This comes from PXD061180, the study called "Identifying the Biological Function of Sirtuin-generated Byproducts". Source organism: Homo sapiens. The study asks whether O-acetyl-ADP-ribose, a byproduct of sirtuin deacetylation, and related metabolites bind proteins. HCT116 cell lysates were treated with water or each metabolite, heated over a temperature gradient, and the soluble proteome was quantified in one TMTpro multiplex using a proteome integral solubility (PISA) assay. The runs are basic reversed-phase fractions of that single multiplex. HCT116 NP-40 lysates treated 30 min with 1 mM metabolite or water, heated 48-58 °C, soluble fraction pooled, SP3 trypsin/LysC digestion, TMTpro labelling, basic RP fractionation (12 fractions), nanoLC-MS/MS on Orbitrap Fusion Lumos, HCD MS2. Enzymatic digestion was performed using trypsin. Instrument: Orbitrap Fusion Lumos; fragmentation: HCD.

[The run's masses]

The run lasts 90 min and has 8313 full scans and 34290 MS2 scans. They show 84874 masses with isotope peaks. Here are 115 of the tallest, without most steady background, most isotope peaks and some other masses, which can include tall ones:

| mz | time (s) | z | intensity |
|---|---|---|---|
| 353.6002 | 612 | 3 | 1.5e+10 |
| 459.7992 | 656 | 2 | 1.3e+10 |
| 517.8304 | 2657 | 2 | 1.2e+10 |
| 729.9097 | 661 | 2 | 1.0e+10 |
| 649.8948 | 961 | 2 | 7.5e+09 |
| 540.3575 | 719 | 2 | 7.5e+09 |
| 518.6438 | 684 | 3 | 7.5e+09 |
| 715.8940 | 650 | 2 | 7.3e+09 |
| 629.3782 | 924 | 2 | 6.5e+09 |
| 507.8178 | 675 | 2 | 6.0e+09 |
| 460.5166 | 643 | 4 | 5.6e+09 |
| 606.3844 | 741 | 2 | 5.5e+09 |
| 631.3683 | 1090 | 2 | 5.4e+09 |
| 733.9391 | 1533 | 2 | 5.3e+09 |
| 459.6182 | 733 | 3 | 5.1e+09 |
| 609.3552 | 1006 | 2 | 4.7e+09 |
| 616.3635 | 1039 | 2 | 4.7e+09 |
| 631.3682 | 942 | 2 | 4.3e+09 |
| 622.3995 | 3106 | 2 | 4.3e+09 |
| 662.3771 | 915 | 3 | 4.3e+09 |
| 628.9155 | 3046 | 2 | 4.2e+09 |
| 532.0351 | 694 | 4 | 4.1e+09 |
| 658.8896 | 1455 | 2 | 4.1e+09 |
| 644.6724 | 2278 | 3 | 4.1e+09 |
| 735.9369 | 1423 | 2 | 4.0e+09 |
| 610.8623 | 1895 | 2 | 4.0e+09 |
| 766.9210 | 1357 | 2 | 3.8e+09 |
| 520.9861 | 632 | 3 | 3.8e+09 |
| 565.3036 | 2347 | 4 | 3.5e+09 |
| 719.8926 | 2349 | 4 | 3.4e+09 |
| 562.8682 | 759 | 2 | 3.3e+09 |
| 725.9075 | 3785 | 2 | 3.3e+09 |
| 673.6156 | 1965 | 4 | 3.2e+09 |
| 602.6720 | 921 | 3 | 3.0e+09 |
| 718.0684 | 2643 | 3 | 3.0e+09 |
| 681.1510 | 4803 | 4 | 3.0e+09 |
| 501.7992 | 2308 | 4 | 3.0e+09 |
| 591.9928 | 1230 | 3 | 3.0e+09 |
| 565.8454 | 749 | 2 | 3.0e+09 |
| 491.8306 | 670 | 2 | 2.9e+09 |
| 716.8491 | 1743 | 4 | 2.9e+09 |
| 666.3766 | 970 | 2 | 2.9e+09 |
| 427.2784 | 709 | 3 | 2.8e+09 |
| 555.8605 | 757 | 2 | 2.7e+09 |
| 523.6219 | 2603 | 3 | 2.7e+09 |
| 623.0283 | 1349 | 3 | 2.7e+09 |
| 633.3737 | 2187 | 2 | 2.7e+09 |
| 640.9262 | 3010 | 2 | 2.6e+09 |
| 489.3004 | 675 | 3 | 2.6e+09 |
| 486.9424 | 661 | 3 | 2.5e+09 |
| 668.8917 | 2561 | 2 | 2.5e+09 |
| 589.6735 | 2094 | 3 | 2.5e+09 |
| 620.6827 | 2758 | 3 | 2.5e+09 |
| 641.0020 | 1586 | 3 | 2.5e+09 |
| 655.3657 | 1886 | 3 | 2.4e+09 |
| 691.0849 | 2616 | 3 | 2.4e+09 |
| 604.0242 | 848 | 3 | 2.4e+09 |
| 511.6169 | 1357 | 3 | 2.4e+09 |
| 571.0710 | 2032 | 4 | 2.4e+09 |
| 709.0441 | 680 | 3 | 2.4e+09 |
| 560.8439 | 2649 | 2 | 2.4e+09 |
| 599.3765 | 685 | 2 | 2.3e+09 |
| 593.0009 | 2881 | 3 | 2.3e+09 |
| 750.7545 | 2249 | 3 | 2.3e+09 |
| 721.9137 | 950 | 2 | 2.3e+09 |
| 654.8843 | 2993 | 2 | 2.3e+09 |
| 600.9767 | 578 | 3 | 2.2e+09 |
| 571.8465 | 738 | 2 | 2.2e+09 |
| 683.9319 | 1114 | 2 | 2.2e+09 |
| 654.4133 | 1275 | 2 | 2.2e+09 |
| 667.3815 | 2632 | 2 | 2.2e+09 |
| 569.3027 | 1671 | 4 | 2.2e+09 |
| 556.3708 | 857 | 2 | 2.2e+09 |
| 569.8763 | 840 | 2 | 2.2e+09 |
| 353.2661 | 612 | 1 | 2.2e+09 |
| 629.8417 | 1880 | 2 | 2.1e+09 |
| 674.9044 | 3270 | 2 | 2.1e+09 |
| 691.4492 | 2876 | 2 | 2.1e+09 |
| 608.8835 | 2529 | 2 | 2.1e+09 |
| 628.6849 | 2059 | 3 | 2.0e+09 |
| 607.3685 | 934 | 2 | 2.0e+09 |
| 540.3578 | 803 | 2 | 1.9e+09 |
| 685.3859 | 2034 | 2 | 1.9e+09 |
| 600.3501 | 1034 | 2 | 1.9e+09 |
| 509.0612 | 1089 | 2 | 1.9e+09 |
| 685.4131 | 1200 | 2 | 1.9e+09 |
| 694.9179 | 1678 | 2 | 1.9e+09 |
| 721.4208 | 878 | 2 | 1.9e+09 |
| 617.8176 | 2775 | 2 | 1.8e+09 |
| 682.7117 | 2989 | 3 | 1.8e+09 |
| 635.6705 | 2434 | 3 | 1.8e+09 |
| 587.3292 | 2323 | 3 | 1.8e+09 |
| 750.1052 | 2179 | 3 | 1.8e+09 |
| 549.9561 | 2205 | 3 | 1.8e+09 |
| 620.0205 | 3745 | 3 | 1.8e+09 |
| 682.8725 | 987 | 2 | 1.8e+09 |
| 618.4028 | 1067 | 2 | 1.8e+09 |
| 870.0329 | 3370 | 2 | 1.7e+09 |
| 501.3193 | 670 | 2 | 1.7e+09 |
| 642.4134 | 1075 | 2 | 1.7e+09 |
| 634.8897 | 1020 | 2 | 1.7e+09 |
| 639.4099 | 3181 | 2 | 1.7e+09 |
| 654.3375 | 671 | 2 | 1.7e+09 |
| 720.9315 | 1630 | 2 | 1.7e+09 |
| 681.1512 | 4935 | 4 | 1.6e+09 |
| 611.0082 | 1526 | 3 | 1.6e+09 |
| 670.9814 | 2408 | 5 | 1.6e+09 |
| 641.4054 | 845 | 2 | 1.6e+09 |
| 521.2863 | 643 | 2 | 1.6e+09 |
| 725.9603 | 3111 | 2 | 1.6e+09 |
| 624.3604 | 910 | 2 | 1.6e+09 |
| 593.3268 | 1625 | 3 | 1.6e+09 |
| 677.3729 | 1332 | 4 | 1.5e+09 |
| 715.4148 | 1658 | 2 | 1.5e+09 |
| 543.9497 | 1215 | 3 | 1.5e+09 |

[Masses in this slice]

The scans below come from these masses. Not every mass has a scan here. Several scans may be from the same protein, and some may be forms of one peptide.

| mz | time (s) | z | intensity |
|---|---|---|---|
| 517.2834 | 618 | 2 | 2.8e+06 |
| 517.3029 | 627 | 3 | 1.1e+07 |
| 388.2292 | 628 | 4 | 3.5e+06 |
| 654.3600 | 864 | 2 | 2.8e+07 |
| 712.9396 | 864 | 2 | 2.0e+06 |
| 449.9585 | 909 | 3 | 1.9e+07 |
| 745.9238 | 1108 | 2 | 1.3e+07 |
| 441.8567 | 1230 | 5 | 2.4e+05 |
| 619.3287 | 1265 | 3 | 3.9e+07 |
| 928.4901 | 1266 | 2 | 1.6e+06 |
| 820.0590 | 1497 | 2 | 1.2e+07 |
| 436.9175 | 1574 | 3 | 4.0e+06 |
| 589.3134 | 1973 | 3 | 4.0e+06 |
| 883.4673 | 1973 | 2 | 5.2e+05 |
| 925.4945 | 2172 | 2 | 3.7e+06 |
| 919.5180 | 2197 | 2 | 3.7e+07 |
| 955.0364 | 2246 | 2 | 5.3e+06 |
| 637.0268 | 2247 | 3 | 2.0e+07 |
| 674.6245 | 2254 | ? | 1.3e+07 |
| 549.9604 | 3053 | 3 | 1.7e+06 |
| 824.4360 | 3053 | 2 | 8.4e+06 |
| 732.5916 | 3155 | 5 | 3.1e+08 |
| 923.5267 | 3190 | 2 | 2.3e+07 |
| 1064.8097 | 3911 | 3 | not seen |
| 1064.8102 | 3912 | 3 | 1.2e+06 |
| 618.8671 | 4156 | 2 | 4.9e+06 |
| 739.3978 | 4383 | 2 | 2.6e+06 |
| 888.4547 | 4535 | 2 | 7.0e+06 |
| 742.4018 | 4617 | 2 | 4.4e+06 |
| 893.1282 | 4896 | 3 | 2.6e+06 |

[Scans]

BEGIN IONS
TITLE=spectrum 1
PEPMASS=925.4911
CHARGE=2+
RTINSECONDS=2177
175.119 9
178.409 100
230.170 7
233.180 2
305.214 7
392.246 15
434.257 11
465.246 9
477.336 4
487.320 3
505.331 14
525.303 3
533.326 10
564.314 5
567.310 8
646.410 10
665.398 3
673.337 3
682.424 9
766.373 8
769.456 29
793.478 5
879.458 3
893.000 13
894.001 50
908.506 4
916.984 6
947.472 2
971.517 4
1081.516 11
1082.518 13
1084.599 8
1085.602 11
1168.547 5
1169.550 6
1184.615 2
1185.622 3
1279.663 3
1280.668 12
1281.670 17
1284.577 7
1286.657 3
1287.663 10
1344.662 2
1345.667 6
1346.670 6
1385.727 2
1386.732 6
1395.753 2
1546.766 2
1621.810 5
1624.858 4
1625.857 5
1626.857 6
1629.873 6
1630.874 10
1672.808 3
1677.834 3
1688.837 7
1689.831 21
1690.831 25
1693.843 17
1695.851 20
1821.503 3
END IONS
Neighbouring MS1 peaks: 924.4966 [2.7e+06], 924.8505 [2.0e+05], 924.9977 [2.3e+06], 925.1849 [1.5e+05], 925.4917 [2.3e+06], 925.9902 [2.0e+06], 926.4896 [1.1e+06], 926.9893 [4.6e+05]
Ions assigned:
y1	175.119
y6	682.424
y7	769.456
y9	971.517
y10	1084.599
y12	1286.657
y13	1385.727
b1	465.246
b2	564.314
b4	766.373
b5	879.458
b7	1081.516
b8	1168.547
y6-NH3	665.398
whole tag	305.214
b7 iso1	1082.518
y10 iso1	1085.602
b8 iso1	1169.550
Rank 1: [TMTpro]-C[Carbamidomethyl]VSDISDSPPTLVR
Est. probability: 0.99
Other contenders: none found

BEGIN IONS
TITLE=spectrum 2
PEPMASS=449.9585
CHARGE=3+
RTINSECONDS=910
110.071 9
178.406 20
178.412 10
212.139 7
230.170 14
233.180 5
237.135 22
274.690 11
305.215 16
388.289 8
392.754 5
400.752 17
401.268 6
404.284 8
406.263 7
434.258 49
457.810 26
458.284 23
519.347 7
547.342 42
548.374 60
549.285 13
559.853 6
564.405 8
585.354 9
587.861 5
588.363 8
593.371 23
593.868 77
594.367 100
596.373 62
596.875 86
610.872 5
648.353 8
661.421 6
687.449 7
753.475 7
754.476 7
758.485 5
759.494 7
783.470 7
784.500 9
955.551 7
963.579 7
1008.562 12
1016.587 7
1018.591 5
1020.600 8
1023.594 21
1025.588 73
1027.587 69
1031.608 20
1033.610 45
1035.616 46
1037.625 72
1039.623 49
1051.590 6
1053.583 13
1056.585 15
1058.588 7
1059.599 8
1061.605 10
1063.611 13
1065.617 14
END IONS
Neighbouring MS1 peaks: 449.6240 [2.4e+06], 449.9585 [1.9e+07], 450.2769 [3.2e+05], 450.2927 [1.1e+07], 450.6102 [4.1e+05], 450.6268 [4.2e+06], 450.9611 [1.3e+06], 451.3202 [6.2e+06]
Ions assigned: no ion series assigned
Rank 1: unassigned

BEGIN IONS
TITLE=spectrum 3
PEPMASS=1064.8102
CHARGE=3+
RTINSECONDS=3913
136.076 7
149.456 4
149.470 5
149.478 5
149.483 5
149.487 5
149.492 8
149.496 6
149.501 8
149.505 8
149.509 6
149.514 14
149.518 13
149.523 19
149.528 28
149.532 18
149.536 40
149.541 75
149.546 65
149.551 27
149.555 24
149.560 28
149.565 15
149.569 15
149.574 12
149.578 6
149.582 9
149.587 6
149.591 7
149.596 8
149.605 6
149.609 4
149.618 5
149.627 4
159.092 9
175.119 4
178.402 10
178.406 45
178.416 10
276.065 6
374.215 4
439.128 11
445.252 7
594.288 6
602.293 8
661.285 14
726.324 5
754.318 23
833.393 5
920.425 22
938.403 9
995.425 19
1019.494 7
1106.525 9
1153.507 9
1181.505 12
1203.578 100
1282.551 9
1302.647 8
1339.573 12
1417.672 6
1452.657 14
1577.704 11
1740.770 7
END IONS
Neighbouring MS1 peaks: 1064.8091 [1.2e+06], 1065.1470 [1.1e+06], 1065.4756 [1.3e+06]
Ions assigned:
y1	175.119
y3	374.215
y4	445.252
y7	833.393
y8	920.425
y9	1019.494
y10	1106.525
y11	1203.578
y11^2	602.293
y12	1302.647
y13	1417.672
y14	1577.704
y15	1740.770
b2	594.288
b3	754.318
b5	938.403
b6	995.425
b7	1181.505
b8	1282.551
b9	1339.573
b10	1452.657
a3	726.324
a7	1153.507
int(YC[Carbamidomethyl]D)	439.128
immonium Y	136.076
immonium W	159.092
Rank 1: [TMTpro]-C[Carbamidomethyl]EC[Carbamidomethyl]PSGWTGLYC[Carbamidomethyl]DVPSVSC[Carbamidomethyl]EVAAQR
Est. probability: 0.99
Other contenders: none found

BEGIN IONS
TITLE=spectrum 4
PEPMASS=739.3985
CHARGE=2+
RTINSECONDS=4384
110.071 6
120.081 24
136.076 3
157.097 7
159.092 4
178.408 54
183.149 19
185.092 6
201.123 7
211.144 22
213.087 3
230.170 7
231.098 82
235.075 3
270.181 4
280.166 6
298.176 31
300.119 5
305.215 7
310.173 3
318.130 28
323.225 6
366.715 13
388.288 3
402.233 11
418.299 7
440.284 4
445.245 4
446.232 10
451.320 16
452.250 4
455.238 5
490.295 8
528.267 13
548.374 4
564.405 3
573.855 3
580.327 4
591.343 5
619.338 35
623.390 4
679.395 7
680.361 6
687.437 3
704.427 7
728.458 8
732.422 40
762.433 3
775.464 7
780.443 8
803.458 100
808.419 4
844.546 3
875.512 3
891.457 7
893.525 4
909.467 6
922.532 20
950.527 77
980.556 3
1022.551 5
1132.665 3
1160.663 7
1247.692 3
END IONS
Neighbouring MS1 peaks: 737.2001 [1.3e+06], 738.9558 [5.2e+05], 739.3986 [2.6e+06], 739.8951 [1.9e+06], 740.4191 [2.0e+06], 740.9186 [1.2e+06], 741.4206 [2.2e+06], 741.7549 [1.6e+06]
Ions assigned:
y2	231.098
y3	318.130
y5	528.267
b2	490.295
b3	619.338
b4	732.422
b5	803.458
b6	950.527
b8	1160.663
b9	1247.692
y2-H2O	213.087
y3-H2O	300.119
a3	591.343
a4	704.427
a5	775.464
a6	922.532
a8	1132.665
int(SP-CO)	157.097
int(PL-CO)	183.149
int(SP)	185.092
int(LS)	201.123
int(PL)	211.144
int(PLS-H2O)	280.166
int(PLS)	298.176
int(FPLS)	445.245
immonium F	120.081
whole tag	305.215
Rank 1: [TMTpro]-GQELAFPLSPD
Est. probability: 0.99
Other contenders: none found

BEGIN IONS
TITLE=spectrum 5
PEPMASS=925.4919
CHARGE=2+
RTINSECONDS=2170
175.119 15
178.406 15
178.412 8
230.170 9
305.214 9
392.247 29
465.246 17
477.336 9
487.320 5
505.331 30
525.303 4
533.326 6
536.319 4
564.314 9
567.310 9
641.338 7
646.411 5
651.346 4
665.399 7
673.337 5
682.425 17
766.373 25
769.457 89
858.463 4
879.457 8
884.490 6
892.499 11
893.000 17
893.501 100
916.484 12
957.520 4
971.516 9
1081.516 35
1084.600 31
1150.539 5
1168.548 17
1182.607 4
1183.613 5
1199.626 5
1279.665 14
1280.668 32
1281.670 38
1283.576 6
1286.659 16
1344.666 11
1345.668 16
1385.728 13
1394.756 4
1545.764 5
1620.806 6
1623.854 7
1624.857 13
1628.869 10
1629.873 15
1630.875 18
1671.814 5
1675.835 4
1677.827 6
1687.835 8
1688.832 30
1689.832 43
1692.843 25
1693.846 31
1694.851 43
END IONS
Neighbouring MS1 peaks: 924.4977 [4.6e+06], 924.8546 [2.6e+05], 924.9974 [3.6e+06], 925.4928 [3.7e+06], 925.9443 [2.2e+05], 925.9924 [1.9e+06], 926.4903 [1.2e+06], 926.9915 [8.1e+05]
Same precursor as scan 1 and at about the same time. Recurring here: that scan's b8, y1, y6, y7, y9, y10, y12 and y13.
Ions assigned:
y1	175.119
y6	682.425
y7	769.457
y8	884.490
y9	971.516
y10	1084.600
y11	1199.626
y12	1286.659
y13	1385.728
b1	465.246
b2	564.314
b3	651.346
b4	766.373
b5	879.457
b7	1081.516
b8	1168.548
y6-NH3	665.399
y11-NH3	1182.607
b8-H2O	1150.539
a2	536.319
precursor-H2O^2	916.484
whole tag	305.214
y11-NH3 iso1	1183.613
Rank 1: [TMTpro]-C[Carbamidomethyl]VSDISDSPPTLVR
Est. probability: 0.90
Other contenders: none found

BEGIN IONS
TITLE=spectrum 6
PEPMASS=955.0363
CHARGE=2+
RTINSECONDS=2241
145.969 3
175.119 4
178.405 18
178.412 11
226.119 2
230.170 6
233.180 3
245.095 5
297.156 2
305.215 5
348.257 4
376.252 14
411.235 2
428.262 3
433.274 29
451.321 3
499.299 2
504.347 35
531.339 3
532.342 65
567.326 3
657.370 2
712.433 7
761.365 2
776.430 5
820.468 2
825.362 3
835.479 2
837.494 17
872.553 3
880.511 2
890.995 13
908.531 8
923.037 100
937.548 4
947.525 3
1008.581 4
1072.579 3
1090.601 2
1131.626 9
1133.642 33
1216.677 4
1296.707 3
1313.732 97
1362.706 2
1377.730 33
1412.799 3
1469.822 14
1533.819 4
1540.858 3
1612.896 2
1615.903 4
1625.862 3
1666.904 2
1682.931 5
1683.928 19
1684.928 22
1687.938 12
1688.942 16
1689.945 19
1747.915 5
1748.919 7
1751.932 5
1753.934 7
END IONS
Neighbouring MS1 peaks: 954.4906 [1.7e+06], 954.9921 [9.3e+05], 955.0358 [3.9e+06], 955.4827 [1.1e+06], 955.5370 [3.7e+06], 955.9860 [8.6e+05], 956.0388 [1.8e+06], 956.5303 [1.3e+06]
Ions assigned:
y1	175.119
y4	428.262
y5	499.299
y9	837.494
y10	908.531
y12	1133.642
y12^2	567.326
y14	1377.730
y16	1533.819
b1	376.252
b2	433.274
b3	532.342
b5	776.430
b8	1072.579
y4-NH3	411.235
y9-NH3	820.468
y13-CH4SO	1216.677
y14-CH4SO	1313.732
y15-CH4SO	1412.799
y16-CH4SO	1469.822
b5-CH4SO	712.433
b7-CH4SO	937.548
b8-CH4SO	1008.581
a1	348.257
a3	504.347
precursor-CH4SO^2	923.037
int(PAG)	226.119
int(PQA)	297.156
whole tag	305.215
Rank 1: [TMTpro]-AGVPM[Oxidation]PQAPAGLAGPVR
Est. probability: 0.98
Other contenders: none found

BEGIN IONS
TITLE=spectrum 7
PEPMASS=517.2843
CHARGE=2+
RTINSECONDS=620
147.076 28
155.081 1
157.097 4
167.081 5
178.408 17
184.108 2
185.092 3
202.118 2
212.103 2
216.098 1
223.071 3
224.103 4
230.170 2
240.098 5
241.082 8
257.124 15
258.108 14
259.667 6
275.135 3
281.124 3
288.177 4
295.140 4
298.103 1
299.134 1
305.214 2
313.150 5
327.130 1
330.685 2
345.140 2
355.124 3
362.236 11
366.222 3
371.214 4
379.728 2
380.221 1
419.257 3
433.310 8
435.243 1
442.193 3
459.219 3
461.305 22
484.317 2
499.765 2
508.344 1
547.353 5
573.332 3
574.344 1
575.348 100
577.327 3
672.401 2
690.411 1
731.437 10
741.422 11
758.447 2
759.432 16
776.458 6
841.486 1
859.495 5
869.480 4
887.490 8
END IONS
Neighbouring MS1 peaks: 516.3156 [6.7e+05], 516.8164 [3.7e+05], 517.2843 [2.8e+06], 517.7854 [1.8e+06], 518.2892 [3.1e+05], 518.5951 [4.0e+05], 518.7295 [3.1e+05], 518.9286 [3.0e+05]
Ions assigned:
y1	147.076
y2	275.135
y4	459.219
b1	362.236
b2	461.305
b4	575.348
b5	672.401
b6	759.432
b7	887.490
y2-H2O	257.124
y2-NH3	258.108
y3-NH3	345.140
y4-NH3	442.193
b6-H2O	741.422
b7-H2O	869.480
a2	433.310
a4	547.353
a6	731.437
a7	859.495
int(GP)	155.081
int(VG)	157.097
int(PS-H2O)	167.081
int(PS)	185.092
int(GGP)	212.103
int(SQ)	216.098
int(PSQ-H2O)	295.140
int(GGPS)	299.134
int(PSQ)	313.150
whole tag	305.214
Rank 1: [TMTpro]-GVGGPSQQ
Est. probability: 0.99
Other contenders: none found

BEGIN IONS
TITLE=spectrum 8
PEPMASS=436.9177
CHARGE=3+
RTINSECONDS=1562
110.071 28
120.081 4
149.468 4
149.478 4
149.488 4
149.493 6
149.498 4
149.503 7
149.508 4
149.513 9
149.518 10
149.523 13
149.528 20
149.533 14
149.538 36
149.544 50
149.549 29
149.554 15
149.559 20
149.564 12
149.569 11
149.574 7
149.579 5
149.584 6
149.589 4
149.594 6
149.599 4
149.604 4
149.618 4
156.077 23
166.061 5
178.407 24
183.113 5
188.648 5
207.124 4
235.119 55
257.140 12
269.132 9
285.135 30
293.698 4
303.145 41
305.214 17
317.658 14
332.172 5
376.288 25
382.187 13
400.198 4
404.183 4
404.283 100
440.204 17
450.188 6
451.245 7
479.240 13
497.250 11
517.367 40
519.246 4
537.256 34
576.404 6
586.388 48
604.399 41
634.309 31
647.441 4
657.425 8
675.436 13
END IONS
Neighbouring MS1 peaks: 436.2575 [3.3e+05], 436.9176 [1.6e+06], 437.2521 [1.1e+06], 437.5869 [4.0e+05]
Ions assigned:
y1	156.077
y2	303.145
y3	440.204
y4	537.256
y4^2	269.132
y5	634.309
y5^2	317.658
b1	404.283
b2	517.367
b3	604.399
b4	675.436
y2-H2O	285.135
y4-H2O	519.246
b3-H2O	586.388
b4-H2O	657.425
a1	376.288
a3	576.404
a4	647.441
int(PH-CO)	207.124
int(PH)	235.119
int(PPH)	332.172
int(PHF)	382.187
int(PPHF)	479.240
immonium H	110.071
immonium F	120.081
whole tag	305.214
Rank 1: [TMTpro]-VLSAPPHFH
Est. probability: 0.99
Other contenders: none found

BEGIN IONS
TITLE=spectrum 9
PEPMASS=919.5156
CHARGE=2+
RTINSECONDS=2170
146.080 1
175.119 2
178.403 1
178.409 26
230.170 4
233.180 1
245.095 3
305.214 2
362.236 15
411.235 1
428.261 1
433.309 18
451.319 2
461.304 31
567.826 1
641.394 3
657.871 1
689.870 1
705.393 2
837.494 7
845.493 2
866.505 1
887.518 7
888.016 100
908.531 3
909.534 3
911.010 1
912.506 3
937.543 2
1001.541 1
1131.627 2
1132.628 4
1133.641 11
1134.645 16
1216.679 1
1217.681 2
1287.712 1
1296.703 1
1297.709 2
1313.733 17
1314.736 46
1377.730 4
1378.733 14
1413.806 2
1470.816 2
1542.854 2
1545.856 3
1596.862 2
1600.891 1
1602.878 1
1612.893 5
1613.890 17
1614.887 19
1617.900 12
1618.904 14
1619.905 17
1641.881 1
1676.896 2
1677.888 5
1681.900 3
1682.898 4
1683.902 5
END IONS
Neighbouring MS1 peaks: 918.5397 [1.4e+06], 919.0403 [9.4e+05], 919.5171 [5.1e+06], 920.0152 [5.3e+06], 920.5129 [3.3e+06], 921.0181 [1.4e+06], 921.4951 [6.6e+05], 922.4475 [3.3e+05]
Compared with scan 6, the neutral mass is about 71.04 Da lighter. The peaks in common include scan 6's y1, y4, y9, y10, y12 and y14. Moved by the same mass: scan 6's b2 to 362.236 (b1 here), b3 to 461.304 (b2 here), b5 to 705.393 (b4 here), b8 to 1001.541 (b7 here).
Ions assigned:
y1	175.119
y4	428.261
y9	837.494
y10	908.531
y12	1133.641
y14	1377.730
b1	362.236
b2	461.304
b4	705.393
b7	1001.541
y4-NH3	411.235
y13-CH4SO	1216.679
y14-CH4SO	1313.733
b4-CH4SO	641.394
b6-CH4SO	866.505
b7-CH4SO	937.543
a2	433.309
precursor-CH4SO^2	887.518
precursor-NH3^2	911.010
whole tag	305.214
y10 iso1	909.534
Rank 1: [TMTpro]-GVPM[Oxidation]PQAPAGLAGPVR
Est. probability: 0.75
Other contenders: none found

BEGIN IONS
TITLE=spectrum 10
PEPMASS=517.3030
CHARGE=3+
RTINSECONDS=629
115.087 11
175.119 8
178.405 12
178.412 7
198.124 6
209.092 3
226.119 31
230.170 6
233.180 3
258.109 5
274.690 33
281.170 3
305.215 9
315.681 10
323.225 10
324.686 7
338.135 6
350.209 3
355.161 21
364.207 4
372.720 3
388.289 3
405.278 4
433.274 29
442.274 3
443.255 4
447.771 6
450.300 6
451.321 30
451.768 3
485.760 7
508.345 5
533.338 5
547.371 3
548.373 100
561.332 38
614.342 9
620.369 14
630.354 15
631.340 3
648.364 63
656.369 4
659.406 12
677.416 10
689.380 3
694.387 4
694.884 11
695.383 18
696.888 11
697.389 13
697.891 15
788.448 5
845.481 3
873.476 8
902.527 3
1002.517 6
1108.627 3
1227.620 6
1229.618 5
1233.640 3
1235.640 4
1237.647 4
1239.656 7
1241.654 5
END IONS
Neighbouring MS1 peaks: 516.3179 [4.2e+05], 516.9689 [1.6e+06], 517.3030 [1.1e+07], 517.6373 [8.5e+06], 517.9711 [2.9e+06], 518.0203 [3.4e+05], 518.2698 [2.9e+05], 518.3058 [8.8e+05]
Ions assigned:
y1	451.321
y2	548.373
y2^2	274.690
y3	677.416
y5	902.527
y5^2	451.768
b1	433.274
b2	561.332
b3	648.364
b5	873.476
b6	1002.517
y3-H2O	659.406
y4-NH3	788.448
y5-NH3^2	443.255
b3-H2O	630.354
b3-NH3	631.340
a1	405.278
a2	533.338
a3	620.369
a5	845.481
int(PQ-CO)	198.124
int(PQ)	226.119
int(QE)	258.109
int(PQE)	355.161
whole tag	305.215
Rank 1: [TMTpro]-QQSPQEPK[TMTpro]
Est. probability: 0.90
Other contenders: none found

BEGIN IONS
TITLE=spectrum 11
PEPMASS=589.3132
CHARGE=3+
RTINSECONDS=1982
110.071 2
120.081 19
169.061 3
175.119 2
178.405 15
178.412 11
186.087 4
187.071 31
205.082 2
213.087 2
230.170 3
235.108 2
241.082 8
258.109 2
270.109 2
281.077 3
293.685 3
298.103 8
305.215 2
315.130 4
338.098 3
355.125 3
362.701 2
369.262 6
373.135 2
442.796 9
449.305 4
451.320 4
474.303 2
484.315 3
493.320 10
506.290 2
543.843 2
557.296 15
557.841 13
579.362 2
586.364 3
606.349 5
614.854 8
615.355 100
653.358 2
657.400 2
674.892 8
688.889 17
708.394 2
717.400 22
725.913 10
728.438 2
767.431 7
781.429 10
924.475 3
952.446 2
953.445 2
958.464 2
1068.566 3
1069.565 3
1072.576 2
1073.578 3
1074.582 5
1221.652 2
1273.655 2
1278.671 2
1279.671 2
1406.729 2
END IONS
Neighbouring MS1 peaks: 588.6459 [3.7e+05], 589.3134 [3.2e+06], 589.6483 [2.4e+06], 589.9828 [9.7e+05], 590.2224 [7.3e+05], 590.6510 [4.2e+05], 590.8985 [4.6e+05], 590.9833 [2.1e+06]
Ions assigned:
y2	205.082
b1^2	369.262
b2^2	442.796
b3^2	493.320
b4^2	557.841
b5^2	615.355
b6^2	688.889
b7^2	717.400
b8^2	781.429
y2-H2O	187.071
y3-H2O	315.130
y4-NH3	373.135
b3-H2O^2	484.315
b5-H2O^2	606.349
b7-H2O^2	708.394
int(GQ)	186.087
int(QE)	258.109
immonium F	120.081
whole tag	305.215
Rank 1: [TMTpro]-K[TMTpro]FTEDFGQEG
Est. probability: 0.99
Other contenders: none found

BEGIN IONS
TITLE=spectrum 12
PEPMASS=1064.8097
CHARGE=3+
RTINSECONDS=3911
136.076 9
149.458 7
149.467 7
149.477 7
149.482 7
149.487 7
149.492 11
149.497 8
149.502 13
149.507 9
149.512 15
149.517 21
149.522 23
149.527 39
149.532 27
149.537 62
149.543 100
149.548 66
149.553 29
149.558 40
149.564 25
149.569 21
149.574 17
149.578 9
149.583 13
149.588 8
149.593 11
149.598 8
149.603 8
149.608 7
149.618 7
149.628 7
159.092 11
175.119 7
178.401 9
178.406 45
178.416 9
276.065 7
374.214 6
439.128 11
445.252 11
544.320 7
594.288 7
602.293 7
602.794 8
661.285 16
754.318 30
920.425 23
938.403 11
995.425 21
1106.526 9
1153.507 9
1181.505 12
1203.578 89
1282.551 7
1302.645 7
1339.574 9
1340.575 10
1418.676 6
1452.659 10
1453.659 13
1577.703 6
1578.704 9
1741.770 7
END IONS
The same precursor as scan 3 and at about the same time. Shared peaks include that scan's y3, y4, y8, y10, y11, y11^2, y12 and y14.
Ions assigned:
y1	175.119
y3	374.214
y4	445.252
y5	544.320
y8	920.425
y10	1106.526
y11	1203.578
y11^2	602.293
y12	1302.645
y14	1577.703
b2	594.288
b3	754.318
b5	938.403
b6	995.425
b7	1181.505
b8	1282.551
b9	1339.574
b10	1452.659
a7	1153.507
int(YC[Carbamidomethyl]D)	439.128
immonium Y	136.076
immonium W	159.092
y11^2 iso1	602.794
b9 iso1	1340.575
b10 iso1	1453.659
y14 iso1	1578.704
Rank 1: [TMTpro]-C[Carbamidomethyl]EC[Carbamidomethyl]PSGWTGLYC[Carbamidomethyl]DVPSVSC[Carbamidomethyl]EVAAQR
Est. probability: 0.99
Other contenders: none found

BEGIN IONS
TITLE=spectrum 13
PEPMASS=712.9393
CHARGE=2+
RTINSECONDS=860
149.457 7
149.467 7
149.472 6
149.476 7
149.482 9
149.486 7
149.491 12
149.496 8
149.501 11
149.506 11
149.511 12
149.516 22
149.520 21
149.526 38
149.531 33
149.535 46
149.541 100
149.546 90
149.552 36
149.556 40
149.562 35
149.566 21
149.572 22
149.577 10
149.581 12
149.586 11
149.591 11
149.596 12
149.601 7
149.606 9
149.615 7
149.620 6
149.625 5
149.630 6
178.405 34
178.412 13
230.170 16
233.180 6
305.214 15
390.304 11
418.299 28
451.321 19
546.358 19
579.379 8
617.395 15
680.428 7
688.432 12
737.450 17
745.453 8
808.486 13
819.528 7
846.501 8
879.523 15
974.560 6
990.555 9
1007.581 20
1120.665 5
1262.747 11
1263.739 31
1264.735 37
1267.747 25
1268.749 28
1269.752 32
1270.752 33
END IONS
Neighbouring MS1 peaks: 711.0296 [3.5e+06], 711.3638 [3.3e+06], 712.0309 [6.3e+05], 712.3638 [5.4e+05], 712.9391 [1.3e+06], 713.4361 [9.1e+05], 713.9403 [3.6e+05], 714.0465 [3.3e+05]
Ions assigned:
y1	451.321
y2	579.379
y3	680.428
y4	737.450
y5	808.486
y6	879.523
y7	1007.581
b1	418.299
b2	546.358
b3	617.395
b4	688.432
b5	745.453
b6	846.501
b7	974.560
y7-NH3	990.555
a1	390.304
whole tag	305.214
Rank 1: [TMTpro]-IQAAGTQK[TMTpro]
Est. probability: 0.99
Other contenders: none found

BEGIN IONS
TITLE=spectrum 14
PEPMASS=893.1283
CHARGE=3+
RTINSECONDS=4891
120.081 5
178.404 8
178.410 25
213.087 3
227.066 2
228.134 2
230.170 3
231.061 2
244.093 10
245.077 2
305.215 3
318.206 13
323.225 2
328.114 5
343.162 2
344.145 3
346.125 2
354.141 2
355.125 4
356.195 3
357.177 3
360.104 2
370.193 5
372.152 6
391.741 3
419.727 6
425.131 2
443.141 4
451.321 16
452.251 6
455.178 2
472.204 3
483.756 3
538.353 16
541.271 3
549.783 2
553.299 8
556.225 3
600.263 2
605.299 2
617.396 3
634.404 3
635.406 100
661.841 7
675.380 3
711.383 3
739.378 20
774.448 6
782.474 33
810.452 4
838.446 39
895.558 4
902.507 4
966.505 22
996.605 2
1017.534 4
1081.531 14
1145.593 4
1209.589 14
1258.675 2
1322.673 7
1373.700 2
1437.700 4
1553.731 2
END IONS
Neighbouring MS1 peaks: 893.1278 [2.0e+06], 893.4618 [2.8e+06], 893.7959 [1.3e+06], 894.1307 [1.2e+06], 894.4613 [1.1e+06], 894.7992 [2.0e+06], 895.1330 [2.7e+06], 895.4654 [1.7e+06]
Ions assigned:
y1	451.321
y2	538.353
y3	635.406
y3^2	318.206
y4	782.474
y4^2	391.741
y5	895.558
y6	996.605
b1	452.251
b2	553.299
b3	739.378
b4	838.446
b5	966.505
b6	1081.531
b7	1209.589
b8	1322.673
b9	1437.700
y3-H2O	617.396
b3-CH4SO	675.380
b4-CH4SO	774.448
b5-CH4SO	902.507
b6-CH4SO	1017.534
b7-CH4SO	1145.593
b8-CH4SO	1258.675
b9-CH4SO	1373.700
a3	711.383
a4	810.452
int(DE-H2O)	227.066
int(VQ)	228.134
int(DD)	231.061
int(QD)	244.093
int(DE)	245.077
int(DET-H2O)	328.114
int(VQD)	343.162
int(LDD)	344.145
int(DET)	346.125
int(DQL)	357.177
int(DDE)	360.104
int(QDQ)	372.152
int(DQLD)	472.204
immonium F	120.081
whole tag	305.215
Rank 1: [TMTpro]-M[Oxidation]TWVQDQLDDETLFPSK[TMTpro]
Est. probability: 0.99
Other contenders: none found

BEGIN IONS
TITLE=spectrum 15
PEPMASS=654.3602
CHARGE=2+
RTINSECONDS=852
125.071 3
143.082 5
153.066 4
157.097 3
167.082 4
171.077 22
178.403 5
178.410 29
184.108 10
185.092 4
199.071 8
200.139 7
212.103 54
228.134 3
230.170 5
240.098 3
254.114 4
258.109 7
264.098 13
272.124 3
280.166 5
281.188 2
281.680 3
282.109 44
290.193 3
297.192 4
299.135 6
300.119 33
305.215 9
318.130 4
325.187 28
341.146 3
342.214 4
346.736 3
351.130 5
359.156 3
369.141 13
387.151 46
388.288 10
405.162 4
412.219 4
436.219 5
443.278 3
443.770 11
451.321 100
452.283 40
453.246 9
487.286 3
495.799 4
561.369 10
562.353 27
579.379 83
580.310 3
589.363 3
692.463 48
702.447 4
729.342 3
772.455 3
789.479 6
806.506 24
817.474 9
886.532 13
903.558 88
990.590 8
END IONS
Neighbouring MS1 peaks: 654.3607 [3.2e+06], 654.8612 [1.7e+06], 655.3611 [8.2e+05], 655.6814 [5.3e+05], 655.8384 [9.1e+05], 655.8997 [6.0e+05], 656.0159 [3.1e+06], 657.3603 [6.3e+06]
Ions assigned:
y1	451.321
y2	579.379
y3	692.463
y4	806.506
y5	903.558
y5^2	452.283
y6	990.590
y6^2	495.799
b3	318.130
b4	405.162
b7	729.342
y2-H2O	561.369
y2-NH3	562.353
y4-NH3	789.479
y5-NH3	886.532
y5-NH3^2	443.770
y6-NH3^2	487.286
b2-H2O	199.071
b3-H2O	300.119
b4-H2O	387.151
int(SP-CO)	157.097
int(SP-H2O)	167.082
int(PN-CO)	184.108
int(SP)	185.092
int(NL-CO)	200.139
int(PN)	212.103
int(NL)	228.134
int(SPN)	299.135
int(PNL)	325.187
int(SPNL)	412.219
int(PNLQ)	453.246
whole tag	305.215
Rank 1: [Acetyl]-SSTSPNLQK[TMTpro]
Est. probability: 0.99
Other contenders: none found

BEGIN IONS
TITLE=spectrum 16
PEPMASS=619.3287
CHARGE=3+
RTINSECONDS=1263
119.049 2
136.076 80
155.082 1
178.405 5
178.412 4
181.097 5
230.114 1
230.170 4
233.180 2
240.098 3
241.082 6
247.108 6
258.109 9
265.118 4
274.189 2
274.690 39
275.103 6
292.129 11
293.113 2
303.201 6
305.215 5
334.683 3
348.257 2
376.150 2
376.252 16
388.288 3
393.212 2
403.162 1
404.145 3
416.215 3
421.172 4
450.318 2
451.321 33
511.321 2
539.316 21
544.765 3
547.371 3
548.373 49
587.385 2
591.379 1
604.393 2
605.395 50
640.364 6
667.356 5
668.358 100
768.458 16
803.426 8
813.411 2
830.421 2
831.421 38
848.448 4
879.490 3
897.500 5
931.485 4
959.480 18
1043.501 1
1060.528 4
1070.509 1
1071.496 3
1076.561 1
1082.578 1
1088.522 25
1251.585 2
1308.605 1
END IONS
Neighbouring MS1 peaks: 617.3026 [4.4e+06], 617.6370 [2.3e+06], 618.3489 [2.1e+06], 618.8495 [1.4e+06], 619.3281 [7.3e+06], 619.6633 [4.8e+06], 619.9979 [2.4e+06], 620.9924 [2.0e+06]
Ions assigned:
y1	451.321
y2	548.373
y2^2	274.690
y3	605.395
y3^2	303.201
y4	768.458
y5	897.500
b1	376.252
b2	539.316
b3	668.358
b4	831.421
b5	959.480
b6	1088.522
b7	1251.585
b8	1308.605
y3-H2O	587.385
y5-H2O	879.490
b4-H2O	813.411
b6-H2O	1070.509
b6-NH3	1071.496
a1	348.257
a2	511.321
a3	640.364
a4	803.426
a5	931.485
a6	1060.528
int(GP)	155.082
int(QE-CO)	230.114
int(QE-H2O)	240.098
int(QE)	258.109
int(YE-CO)	265.118
int(YE-H2O)	275.103
int(YQ)	292.129
int(YE)	293.113
int(EYQ-H2O)	403.162
int(EYQ)	421.172
immonium Y	136.076
whole tag	305.215
Rank 1: [TMTpro]-AYEYQEYGPK[TMTpro]
Est. probability: 0.99
Other contenders: none found

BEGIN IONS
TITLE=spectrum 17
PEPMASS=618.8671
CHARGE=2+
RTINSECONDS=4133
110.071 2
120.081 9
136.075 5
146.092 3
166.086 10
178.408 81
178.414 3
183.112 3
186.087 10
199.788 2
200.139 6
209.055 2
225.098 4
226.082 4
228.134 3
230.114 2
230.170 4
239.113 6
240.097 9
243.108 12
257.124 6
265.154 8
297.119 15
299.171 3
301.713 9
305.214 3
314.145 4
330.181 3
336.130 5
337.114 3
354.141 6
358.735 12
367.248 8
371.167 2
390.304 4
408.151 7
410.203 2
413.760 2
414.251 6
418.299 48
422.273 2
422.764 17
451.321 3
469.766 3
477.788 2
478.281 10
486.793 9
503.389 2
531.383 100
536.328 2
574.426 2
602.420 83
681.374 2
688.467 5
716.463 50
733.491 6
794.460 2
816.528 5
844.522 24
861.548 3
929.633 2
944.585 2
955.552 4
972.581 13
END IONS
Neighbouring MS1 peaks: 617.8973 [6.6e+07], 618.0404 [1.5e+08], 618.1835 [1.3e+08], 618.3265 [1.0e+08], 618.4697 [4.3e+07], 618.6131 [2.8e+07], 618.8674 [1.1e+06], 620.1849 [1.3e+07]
Ions assigned:
y1	166.086
y2	265.154
b1	418.299
b2	531.383
b3	602.420
b4	716.463
b5	844.522
b6	972.581
b6-NH3	955.552
a1	390.304
a2	503.389
a3	574.426
a4	688.467
a5	816.528
a6	944.585
int(AN)	186.087
int(QV-CO)	200.139
int(QV)	228.134
int(NQ)	243.108
int(QQ)	257.124
int(LAN)	299.171
int(ANQ)	314.145
int(NQQ)	371.167
immonium F	120.081
whole tag	305.214
Rank 1: [TMTpro]-LLANQQVF
Est. probability: 0.99
Other contenders: none found

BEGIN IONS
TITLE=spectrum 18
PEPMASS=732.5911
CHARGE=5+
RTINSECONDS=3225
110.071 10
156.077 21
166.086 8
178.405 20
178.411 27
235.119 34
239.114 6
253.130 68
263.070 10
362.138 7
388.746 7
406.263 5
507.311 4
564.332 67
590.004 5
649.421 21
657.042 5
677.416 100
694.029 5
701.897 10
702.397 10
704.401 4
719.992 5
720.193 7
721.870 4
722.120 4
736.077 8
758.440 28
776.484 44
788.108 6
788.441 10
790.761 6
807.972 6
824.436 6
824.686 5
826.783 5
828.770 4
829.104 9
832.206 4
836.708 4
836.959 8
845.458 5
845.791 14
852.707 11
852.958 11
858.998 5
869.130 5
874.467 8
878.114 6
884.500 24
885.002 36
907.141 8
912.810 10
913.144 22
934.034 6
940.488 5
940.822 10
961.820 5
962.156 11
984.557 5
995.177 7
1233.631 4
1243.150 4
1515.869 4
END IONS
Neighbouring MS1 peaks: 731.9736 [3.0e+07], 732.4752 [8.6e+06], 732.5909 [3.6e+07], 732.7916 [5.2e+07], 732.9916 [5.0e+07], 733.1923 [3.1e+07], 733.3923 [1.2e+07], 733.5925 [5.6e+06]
Ions assigned: no ion series assigned
Rank 1: unidentified

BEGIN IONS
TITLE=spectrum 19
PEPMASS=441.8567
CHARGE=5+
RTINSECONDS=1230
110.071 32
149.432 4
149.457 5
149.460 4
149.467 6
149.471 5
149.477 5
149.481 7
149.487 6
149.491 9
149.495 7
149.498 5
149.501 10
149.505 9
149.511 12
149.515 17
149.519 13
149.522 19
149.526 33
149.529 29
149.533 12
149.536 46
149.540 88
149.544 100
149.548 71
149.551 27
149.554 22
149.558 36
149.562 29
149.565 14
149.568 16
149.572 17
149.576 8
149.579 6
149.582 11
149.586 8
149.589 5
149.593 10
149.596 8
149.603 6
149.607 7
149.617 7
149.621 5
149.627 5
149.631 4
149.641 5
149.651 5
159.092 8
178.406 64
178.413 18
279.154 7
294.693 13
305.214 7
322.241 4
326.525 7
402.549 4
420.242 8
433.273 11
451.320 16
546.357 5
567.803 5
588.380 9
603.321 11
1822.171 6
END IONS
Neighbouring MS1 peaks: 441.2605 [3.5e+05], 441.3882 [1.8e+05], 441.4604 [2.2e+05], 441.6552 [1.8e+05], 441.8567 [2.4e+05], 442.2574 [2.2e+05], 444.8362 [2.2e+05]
Ions assigned:
y1	451.320
y2	588.380
y2^2	294.693
b1	433.273
b2	546.357
b7^2	567.803
b8^2	603.321
b8^3	402.549
immonium H	110.071
immonium W	159.092
whole tag	305.214
Rank 1: [TMTpro]-QLHGQHEAWLIHK[TMTpro]
Est. probability: 0.65
Other contenders: none found

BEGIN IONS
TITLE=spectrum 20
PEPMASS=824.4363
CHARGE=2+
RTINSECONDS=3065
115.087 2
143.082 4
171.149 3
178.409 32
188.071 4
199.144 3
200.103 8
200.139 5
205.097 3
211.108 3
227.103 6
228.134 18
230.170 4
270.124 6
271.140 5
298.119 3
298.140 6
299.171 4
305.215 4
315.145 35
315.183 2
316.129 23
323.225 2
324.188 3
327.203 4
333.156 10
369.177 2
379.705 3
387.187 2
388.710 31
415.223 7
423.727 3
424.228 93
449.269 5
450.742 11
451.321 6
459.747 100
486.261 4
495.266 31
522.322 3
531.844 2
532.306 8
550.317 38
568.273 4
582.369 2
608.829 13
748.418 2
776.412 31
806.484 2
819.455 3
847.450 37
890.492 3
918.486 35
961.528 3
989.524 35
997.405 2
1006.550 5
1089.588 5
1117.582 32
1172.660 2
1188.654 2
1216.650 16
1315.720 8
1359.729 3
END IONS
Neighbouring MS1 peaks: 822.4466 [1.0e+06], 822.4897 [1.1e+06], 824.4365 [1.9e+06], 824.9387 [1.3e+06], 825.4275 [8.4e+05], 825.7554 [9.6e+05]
Ions assigned:
y1	205.097
y2	333.156
b2	449.269
b3	550.317
b5	776.412
b6	847.450
b7	918.486
b8	989.524
b9	1117.582
b10	1216.650
b11	1315.720
y2-H2O	315.145
y2-NH3	316.129
b3-H2O	532.306
a3	522.322
a5	748.418
a6	819.455
a7	890.492
a8	961.528
a9	1089.588
a10	1188.654
int(AAQ)	271.140
int(PEA)	298.140
int(AQV)	299.171
int(QVV)	327.203
int(PEAA)	369.177
int(PEAAAQ)	568.273
whole tag	305.215
Rank 1: [TMTpro]-GSTPEAAAQVVQW
Est. probability: 0.99
Other contenders: none found

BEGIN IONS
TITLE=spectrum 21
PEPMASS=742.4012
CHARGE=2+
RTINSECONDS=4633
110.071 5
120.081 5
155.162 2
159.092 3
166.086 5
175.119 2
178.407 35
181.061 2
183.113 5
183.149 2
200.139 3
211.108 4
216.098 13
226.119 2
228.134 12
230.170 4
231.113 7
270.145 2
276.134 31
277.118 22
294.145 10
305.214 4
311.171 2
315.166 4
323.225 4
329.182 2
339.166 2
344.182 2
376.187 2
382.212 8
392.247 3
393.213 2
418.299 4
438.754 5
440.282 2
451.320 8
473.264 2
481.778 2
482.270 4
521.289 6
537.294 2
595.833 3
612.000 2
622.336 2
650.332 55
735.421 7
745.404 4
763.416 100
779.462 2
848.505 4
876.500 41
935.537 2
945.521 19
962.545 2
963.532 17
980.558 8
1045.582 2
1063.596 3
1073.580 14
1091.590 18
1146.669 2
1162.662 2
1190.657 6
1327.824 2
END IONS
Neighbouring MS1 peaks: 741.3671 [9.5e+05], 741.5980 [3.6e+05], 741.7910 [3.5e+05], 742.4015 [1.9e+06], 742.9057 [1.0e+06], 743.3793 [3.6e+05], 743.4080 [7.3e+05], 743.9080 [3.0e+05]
Ions assigned:
y1	166.086
y2	294.145
y3	393.213
b1	392.247
b2	521.289
b3	650.332
b4	763.416
b5	876.500
b6	963.532
b7	1091.590
b8	1190.657
y2-H2O	276.134
y2-NH3	277.118
y3-NH3	376.187
b4-H2O	745.404
b6-H2O	945.521
b7-H2O	1073.580
a3	622.336
a4	735.421
a5	848.505
a6	935.537
a7	1063.596
a8	1162.662
int(QV-CO)	200.139
int(SQ)	216.098
int(QV)	228.134
int(LSQ-H2O)	311.171
int(SQV)	315.166
int(LSQ)	329.182
immonium F	120.081
whole tag	305.214
Rank 1: [TMTpro]-SEELLSQVQF
Est. probability: 0.99
Other contenders: none found

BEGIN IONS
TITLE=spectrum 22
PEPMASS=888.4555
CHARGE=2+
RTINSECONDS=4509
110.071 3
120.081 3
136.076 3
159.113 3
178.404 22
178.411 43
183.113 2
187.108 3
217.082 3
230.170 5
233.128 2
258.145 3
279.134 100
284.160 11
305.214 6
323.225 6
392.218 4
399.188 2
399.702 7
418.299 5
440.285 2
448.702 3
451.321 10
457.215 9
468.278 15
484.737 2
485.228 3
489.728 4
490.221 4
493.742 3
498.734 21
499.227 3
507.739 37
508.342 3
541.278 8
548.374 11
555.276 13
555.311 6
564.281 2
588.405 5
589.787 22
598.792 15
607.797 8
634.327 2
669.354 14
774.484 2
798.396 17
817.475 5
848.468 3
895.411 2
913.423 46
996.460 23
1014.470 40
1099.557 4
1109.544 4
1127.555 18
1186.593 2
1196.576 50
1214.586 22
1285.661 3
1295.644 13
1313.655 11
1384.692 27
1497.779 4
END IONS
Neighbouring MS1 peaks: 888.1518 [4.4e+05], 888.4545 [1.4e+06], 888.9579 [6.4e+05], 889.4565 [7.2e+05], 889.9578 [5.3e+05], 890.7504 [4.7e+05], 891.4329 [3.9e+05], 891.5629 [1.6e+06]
Ions assigned:
y2	279.134
y3	392.218
b1	468.278
b2	555.311
b3	669.354
b4	798.396
b5	913.423
b6	1014.470
b7	1127.555
b8	1214.586
b9	1313.655
b10	1384.692
b11	1497.779
b5-H2O	895.411
b6-H2O	996.460
b7-H2O	1109.544
b8-H2O	1196.576
b9-H2O	1295.644
a1	440.285
a7	1099.557
a8	1186.593
a9	1285.661
int(SV-CO)	159.113
int(SV)	187.108
int(DT)	217.082
int(SVA)	258.145
immonium Y	136.076
whole tag	305.214
Rank 1: [TMTpro]-YSNEDTLSVALPY
Est. probability: 0.99
Other contenders: none found

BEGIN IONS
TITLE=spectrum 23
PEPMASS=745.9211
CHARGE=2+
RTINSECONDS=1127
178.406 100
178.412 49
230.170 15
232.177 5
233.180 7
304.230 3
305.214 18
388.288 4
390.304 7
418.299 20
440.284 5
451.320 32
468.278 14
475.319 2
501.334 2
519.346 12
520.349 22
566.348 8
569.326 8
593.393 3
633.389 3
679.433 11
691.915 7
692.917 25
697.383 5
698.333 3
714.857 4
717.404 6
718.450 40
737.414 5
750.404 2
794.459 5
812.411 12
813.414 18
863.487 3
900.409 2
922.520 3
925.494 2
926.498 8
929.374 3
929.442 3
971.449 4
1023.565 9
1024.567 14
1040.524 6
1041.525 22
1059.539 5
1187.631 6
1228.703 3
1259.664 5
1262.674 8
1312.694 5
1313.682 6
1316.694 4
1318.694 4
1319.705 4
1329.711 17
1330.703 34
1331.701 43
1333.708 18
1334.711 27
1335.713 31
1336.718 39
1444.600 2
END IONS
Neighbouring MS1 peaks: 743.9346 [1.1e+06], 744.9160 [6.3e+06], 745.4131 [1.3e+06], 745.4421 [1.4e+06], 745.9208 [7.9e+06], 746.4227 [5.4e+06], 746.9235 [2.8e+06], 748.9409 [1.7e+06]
Ions assigned:
y1	451.320
y2	566.348
y3	679.433
y4	794.459
y5	922.520
y6	1023.565
b1	468.278
b2	569.326
b3	697.383
b4	812.411
b5	925.494
b6	1040.524
a1	440.284
precursor-NH3^2	737.414
whole tag	305.214
Rank 1: [TMTpro]-YTQDLDK[TMTpro]
Est. probability: 0.99
Other contenders: none found

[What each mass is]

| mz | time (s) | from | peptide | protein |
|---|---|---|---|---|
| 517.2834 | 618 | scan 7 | [TMTpro]-GVGGPSQQ | SNRPB (or a close relative) |
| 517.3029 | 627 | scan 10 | [TMTpro]-QQSPQEPK[TMTpro] | LIMA1 |
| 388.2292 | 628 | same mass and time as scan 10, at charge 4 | [TMTpro]-QQSPQEPK[TMTpro] | LIMA1 |
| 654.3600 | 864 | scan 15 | [Acetyl]-SSTSPNLQK[TMTpro] | VPS4B |
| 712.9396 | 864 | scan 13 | [TMTpro]-IQAAGTQK[TMTpro] | DGUOK |
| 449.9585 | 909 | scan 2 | no label | - |
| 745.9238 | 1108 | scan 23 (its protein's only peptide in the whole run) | [TMTpro]-YTQDLDK[TMTpro] | NIF3L1 (rests on one peptide) |
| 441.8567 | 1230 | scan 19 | [TMTpro]-QLHGQHEAWLIHK[TMTpro] (uncertain) | DGUOK, if the peptide is right |
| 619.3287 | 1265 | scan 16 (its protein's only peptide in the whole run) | [TMTpro]-AYEYQEYGPK[TMTpro] | ZNF440 (or a close relative) (rests on one peptide) |
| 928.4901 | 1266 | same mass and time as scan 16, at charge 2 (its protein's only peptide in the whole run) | [TMTpro]-AYEYQEYGPK[TMTpro] | ZNF440 (or a close relative) (rests on one peptide) |
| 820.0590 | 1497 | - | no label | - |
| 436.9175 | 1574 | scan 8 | [TMTpro]-VLSAPPHFH | EEF1G |
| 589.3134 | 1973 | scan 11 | [TMTpro]-K[TMTpro]FTEDFGQEG | VPS4B |
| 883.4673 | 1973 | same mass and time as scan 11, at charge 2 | [TMTpro]-K[TMTpro]FTEDFGQEG | VPS4B |
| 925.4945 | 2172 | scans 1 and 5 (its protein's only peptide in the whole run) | [TMTpro]-C[Carbamidomethyl]VSDISDSPPTLVR | HPS4 (rests on one peptide) |
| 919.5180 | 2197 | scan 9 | [TMTpro]-GVPM[Oxidation]PQAPAGLAGPVR (uncertain) | SNRPB, if the peptide is right |
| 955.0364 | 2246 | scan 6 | [TMTpro]-AGVPM[Oxidation]PQAPAGLAGPVR | SNRPB |
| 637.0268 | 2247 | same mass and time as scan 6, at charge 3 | [TMTpro]-AGVPM[Oxidation]PQAPAGLAGPVR | SNRPB |
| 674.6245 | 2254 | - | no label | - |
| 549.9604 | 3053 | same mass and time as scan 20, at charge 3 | [TMTpro]-GSTPEAAAQVVQW | EEF1G |
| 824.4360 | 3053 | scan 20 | [TMTpro]-GSTPEAAAQVVQW | EEF1G |
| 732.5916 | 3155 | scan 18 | no label | - |
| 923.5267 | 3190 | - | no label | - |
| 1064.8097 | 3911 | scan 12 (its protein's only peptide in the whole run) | [TMTpro]-C[Carbamidomethyl]EC[Carbamidomethyl]PSGWTGLYC[Carbamidomethyl]DVPSVSC[Carbamidomethyl]EVAAQR | NOTCH1 (rests on one peptide) |
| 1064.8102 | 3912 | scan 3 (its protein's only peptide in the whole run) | [TMTpro]-C[Carbamidomethyl]EC[Carbamidomethyl]PSGWTGLYC[Carbamidomethyl]DVPSVSC[Carbamidomethyl]EVAAQR | NOTCH1 (rests on one peptide) |
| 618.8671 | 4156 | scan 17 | [TMTpro]-LLANQQVF | LIMA1 |
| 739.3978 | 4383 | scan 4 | [TMTpro]-GQELAFPLSPD | EEF1G |
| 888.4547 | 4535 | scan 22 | [TMTpro]-YSNEDTLSVALPY | EEF1G |
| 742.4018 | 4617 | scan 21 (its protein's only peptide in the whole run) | [TMTpro]-SEELLSQVQF | CEP55 (rests on one peptide) |
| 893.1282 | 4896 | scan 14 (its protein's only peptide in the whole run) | [TMTpro]-M[Oxidation]TWVQDQLDDETLFPSK[TMTpro] | MOB1A (or a close relative) (rests on one peptide) |

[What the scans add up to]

- Scans 4, 8, 20 and 22: 4 peptides of Elongation factor 1-gamma (EEF1G, P26641). These scans cover residues 31-39, 86-98, 297-309 and 379-389 of its 437 residues.
- Scans 6 and 7: 2 peptides of Small nuclear ribonucleoprotein-associated proteins B and B' (SNRPB, P14678). These scans cover residues 116-140 of its 240 residues. 1 of the peptides could also come from a close relative. Scan 9 may belong here too.
- Scans 10 and 17: 2 peptides of LIM domain and actin-binding protein 1 (LIMA1, Q9UHB6). These scans cover residues 403-410 and 696-703 of its 759 residues.
- Scans 11 and 15: 2 peptides of Vacuolar protein sorting-associated protein 4B (VPS4B, O75351). These scans cover residues 2-10 and 435-444 of its 444 residues.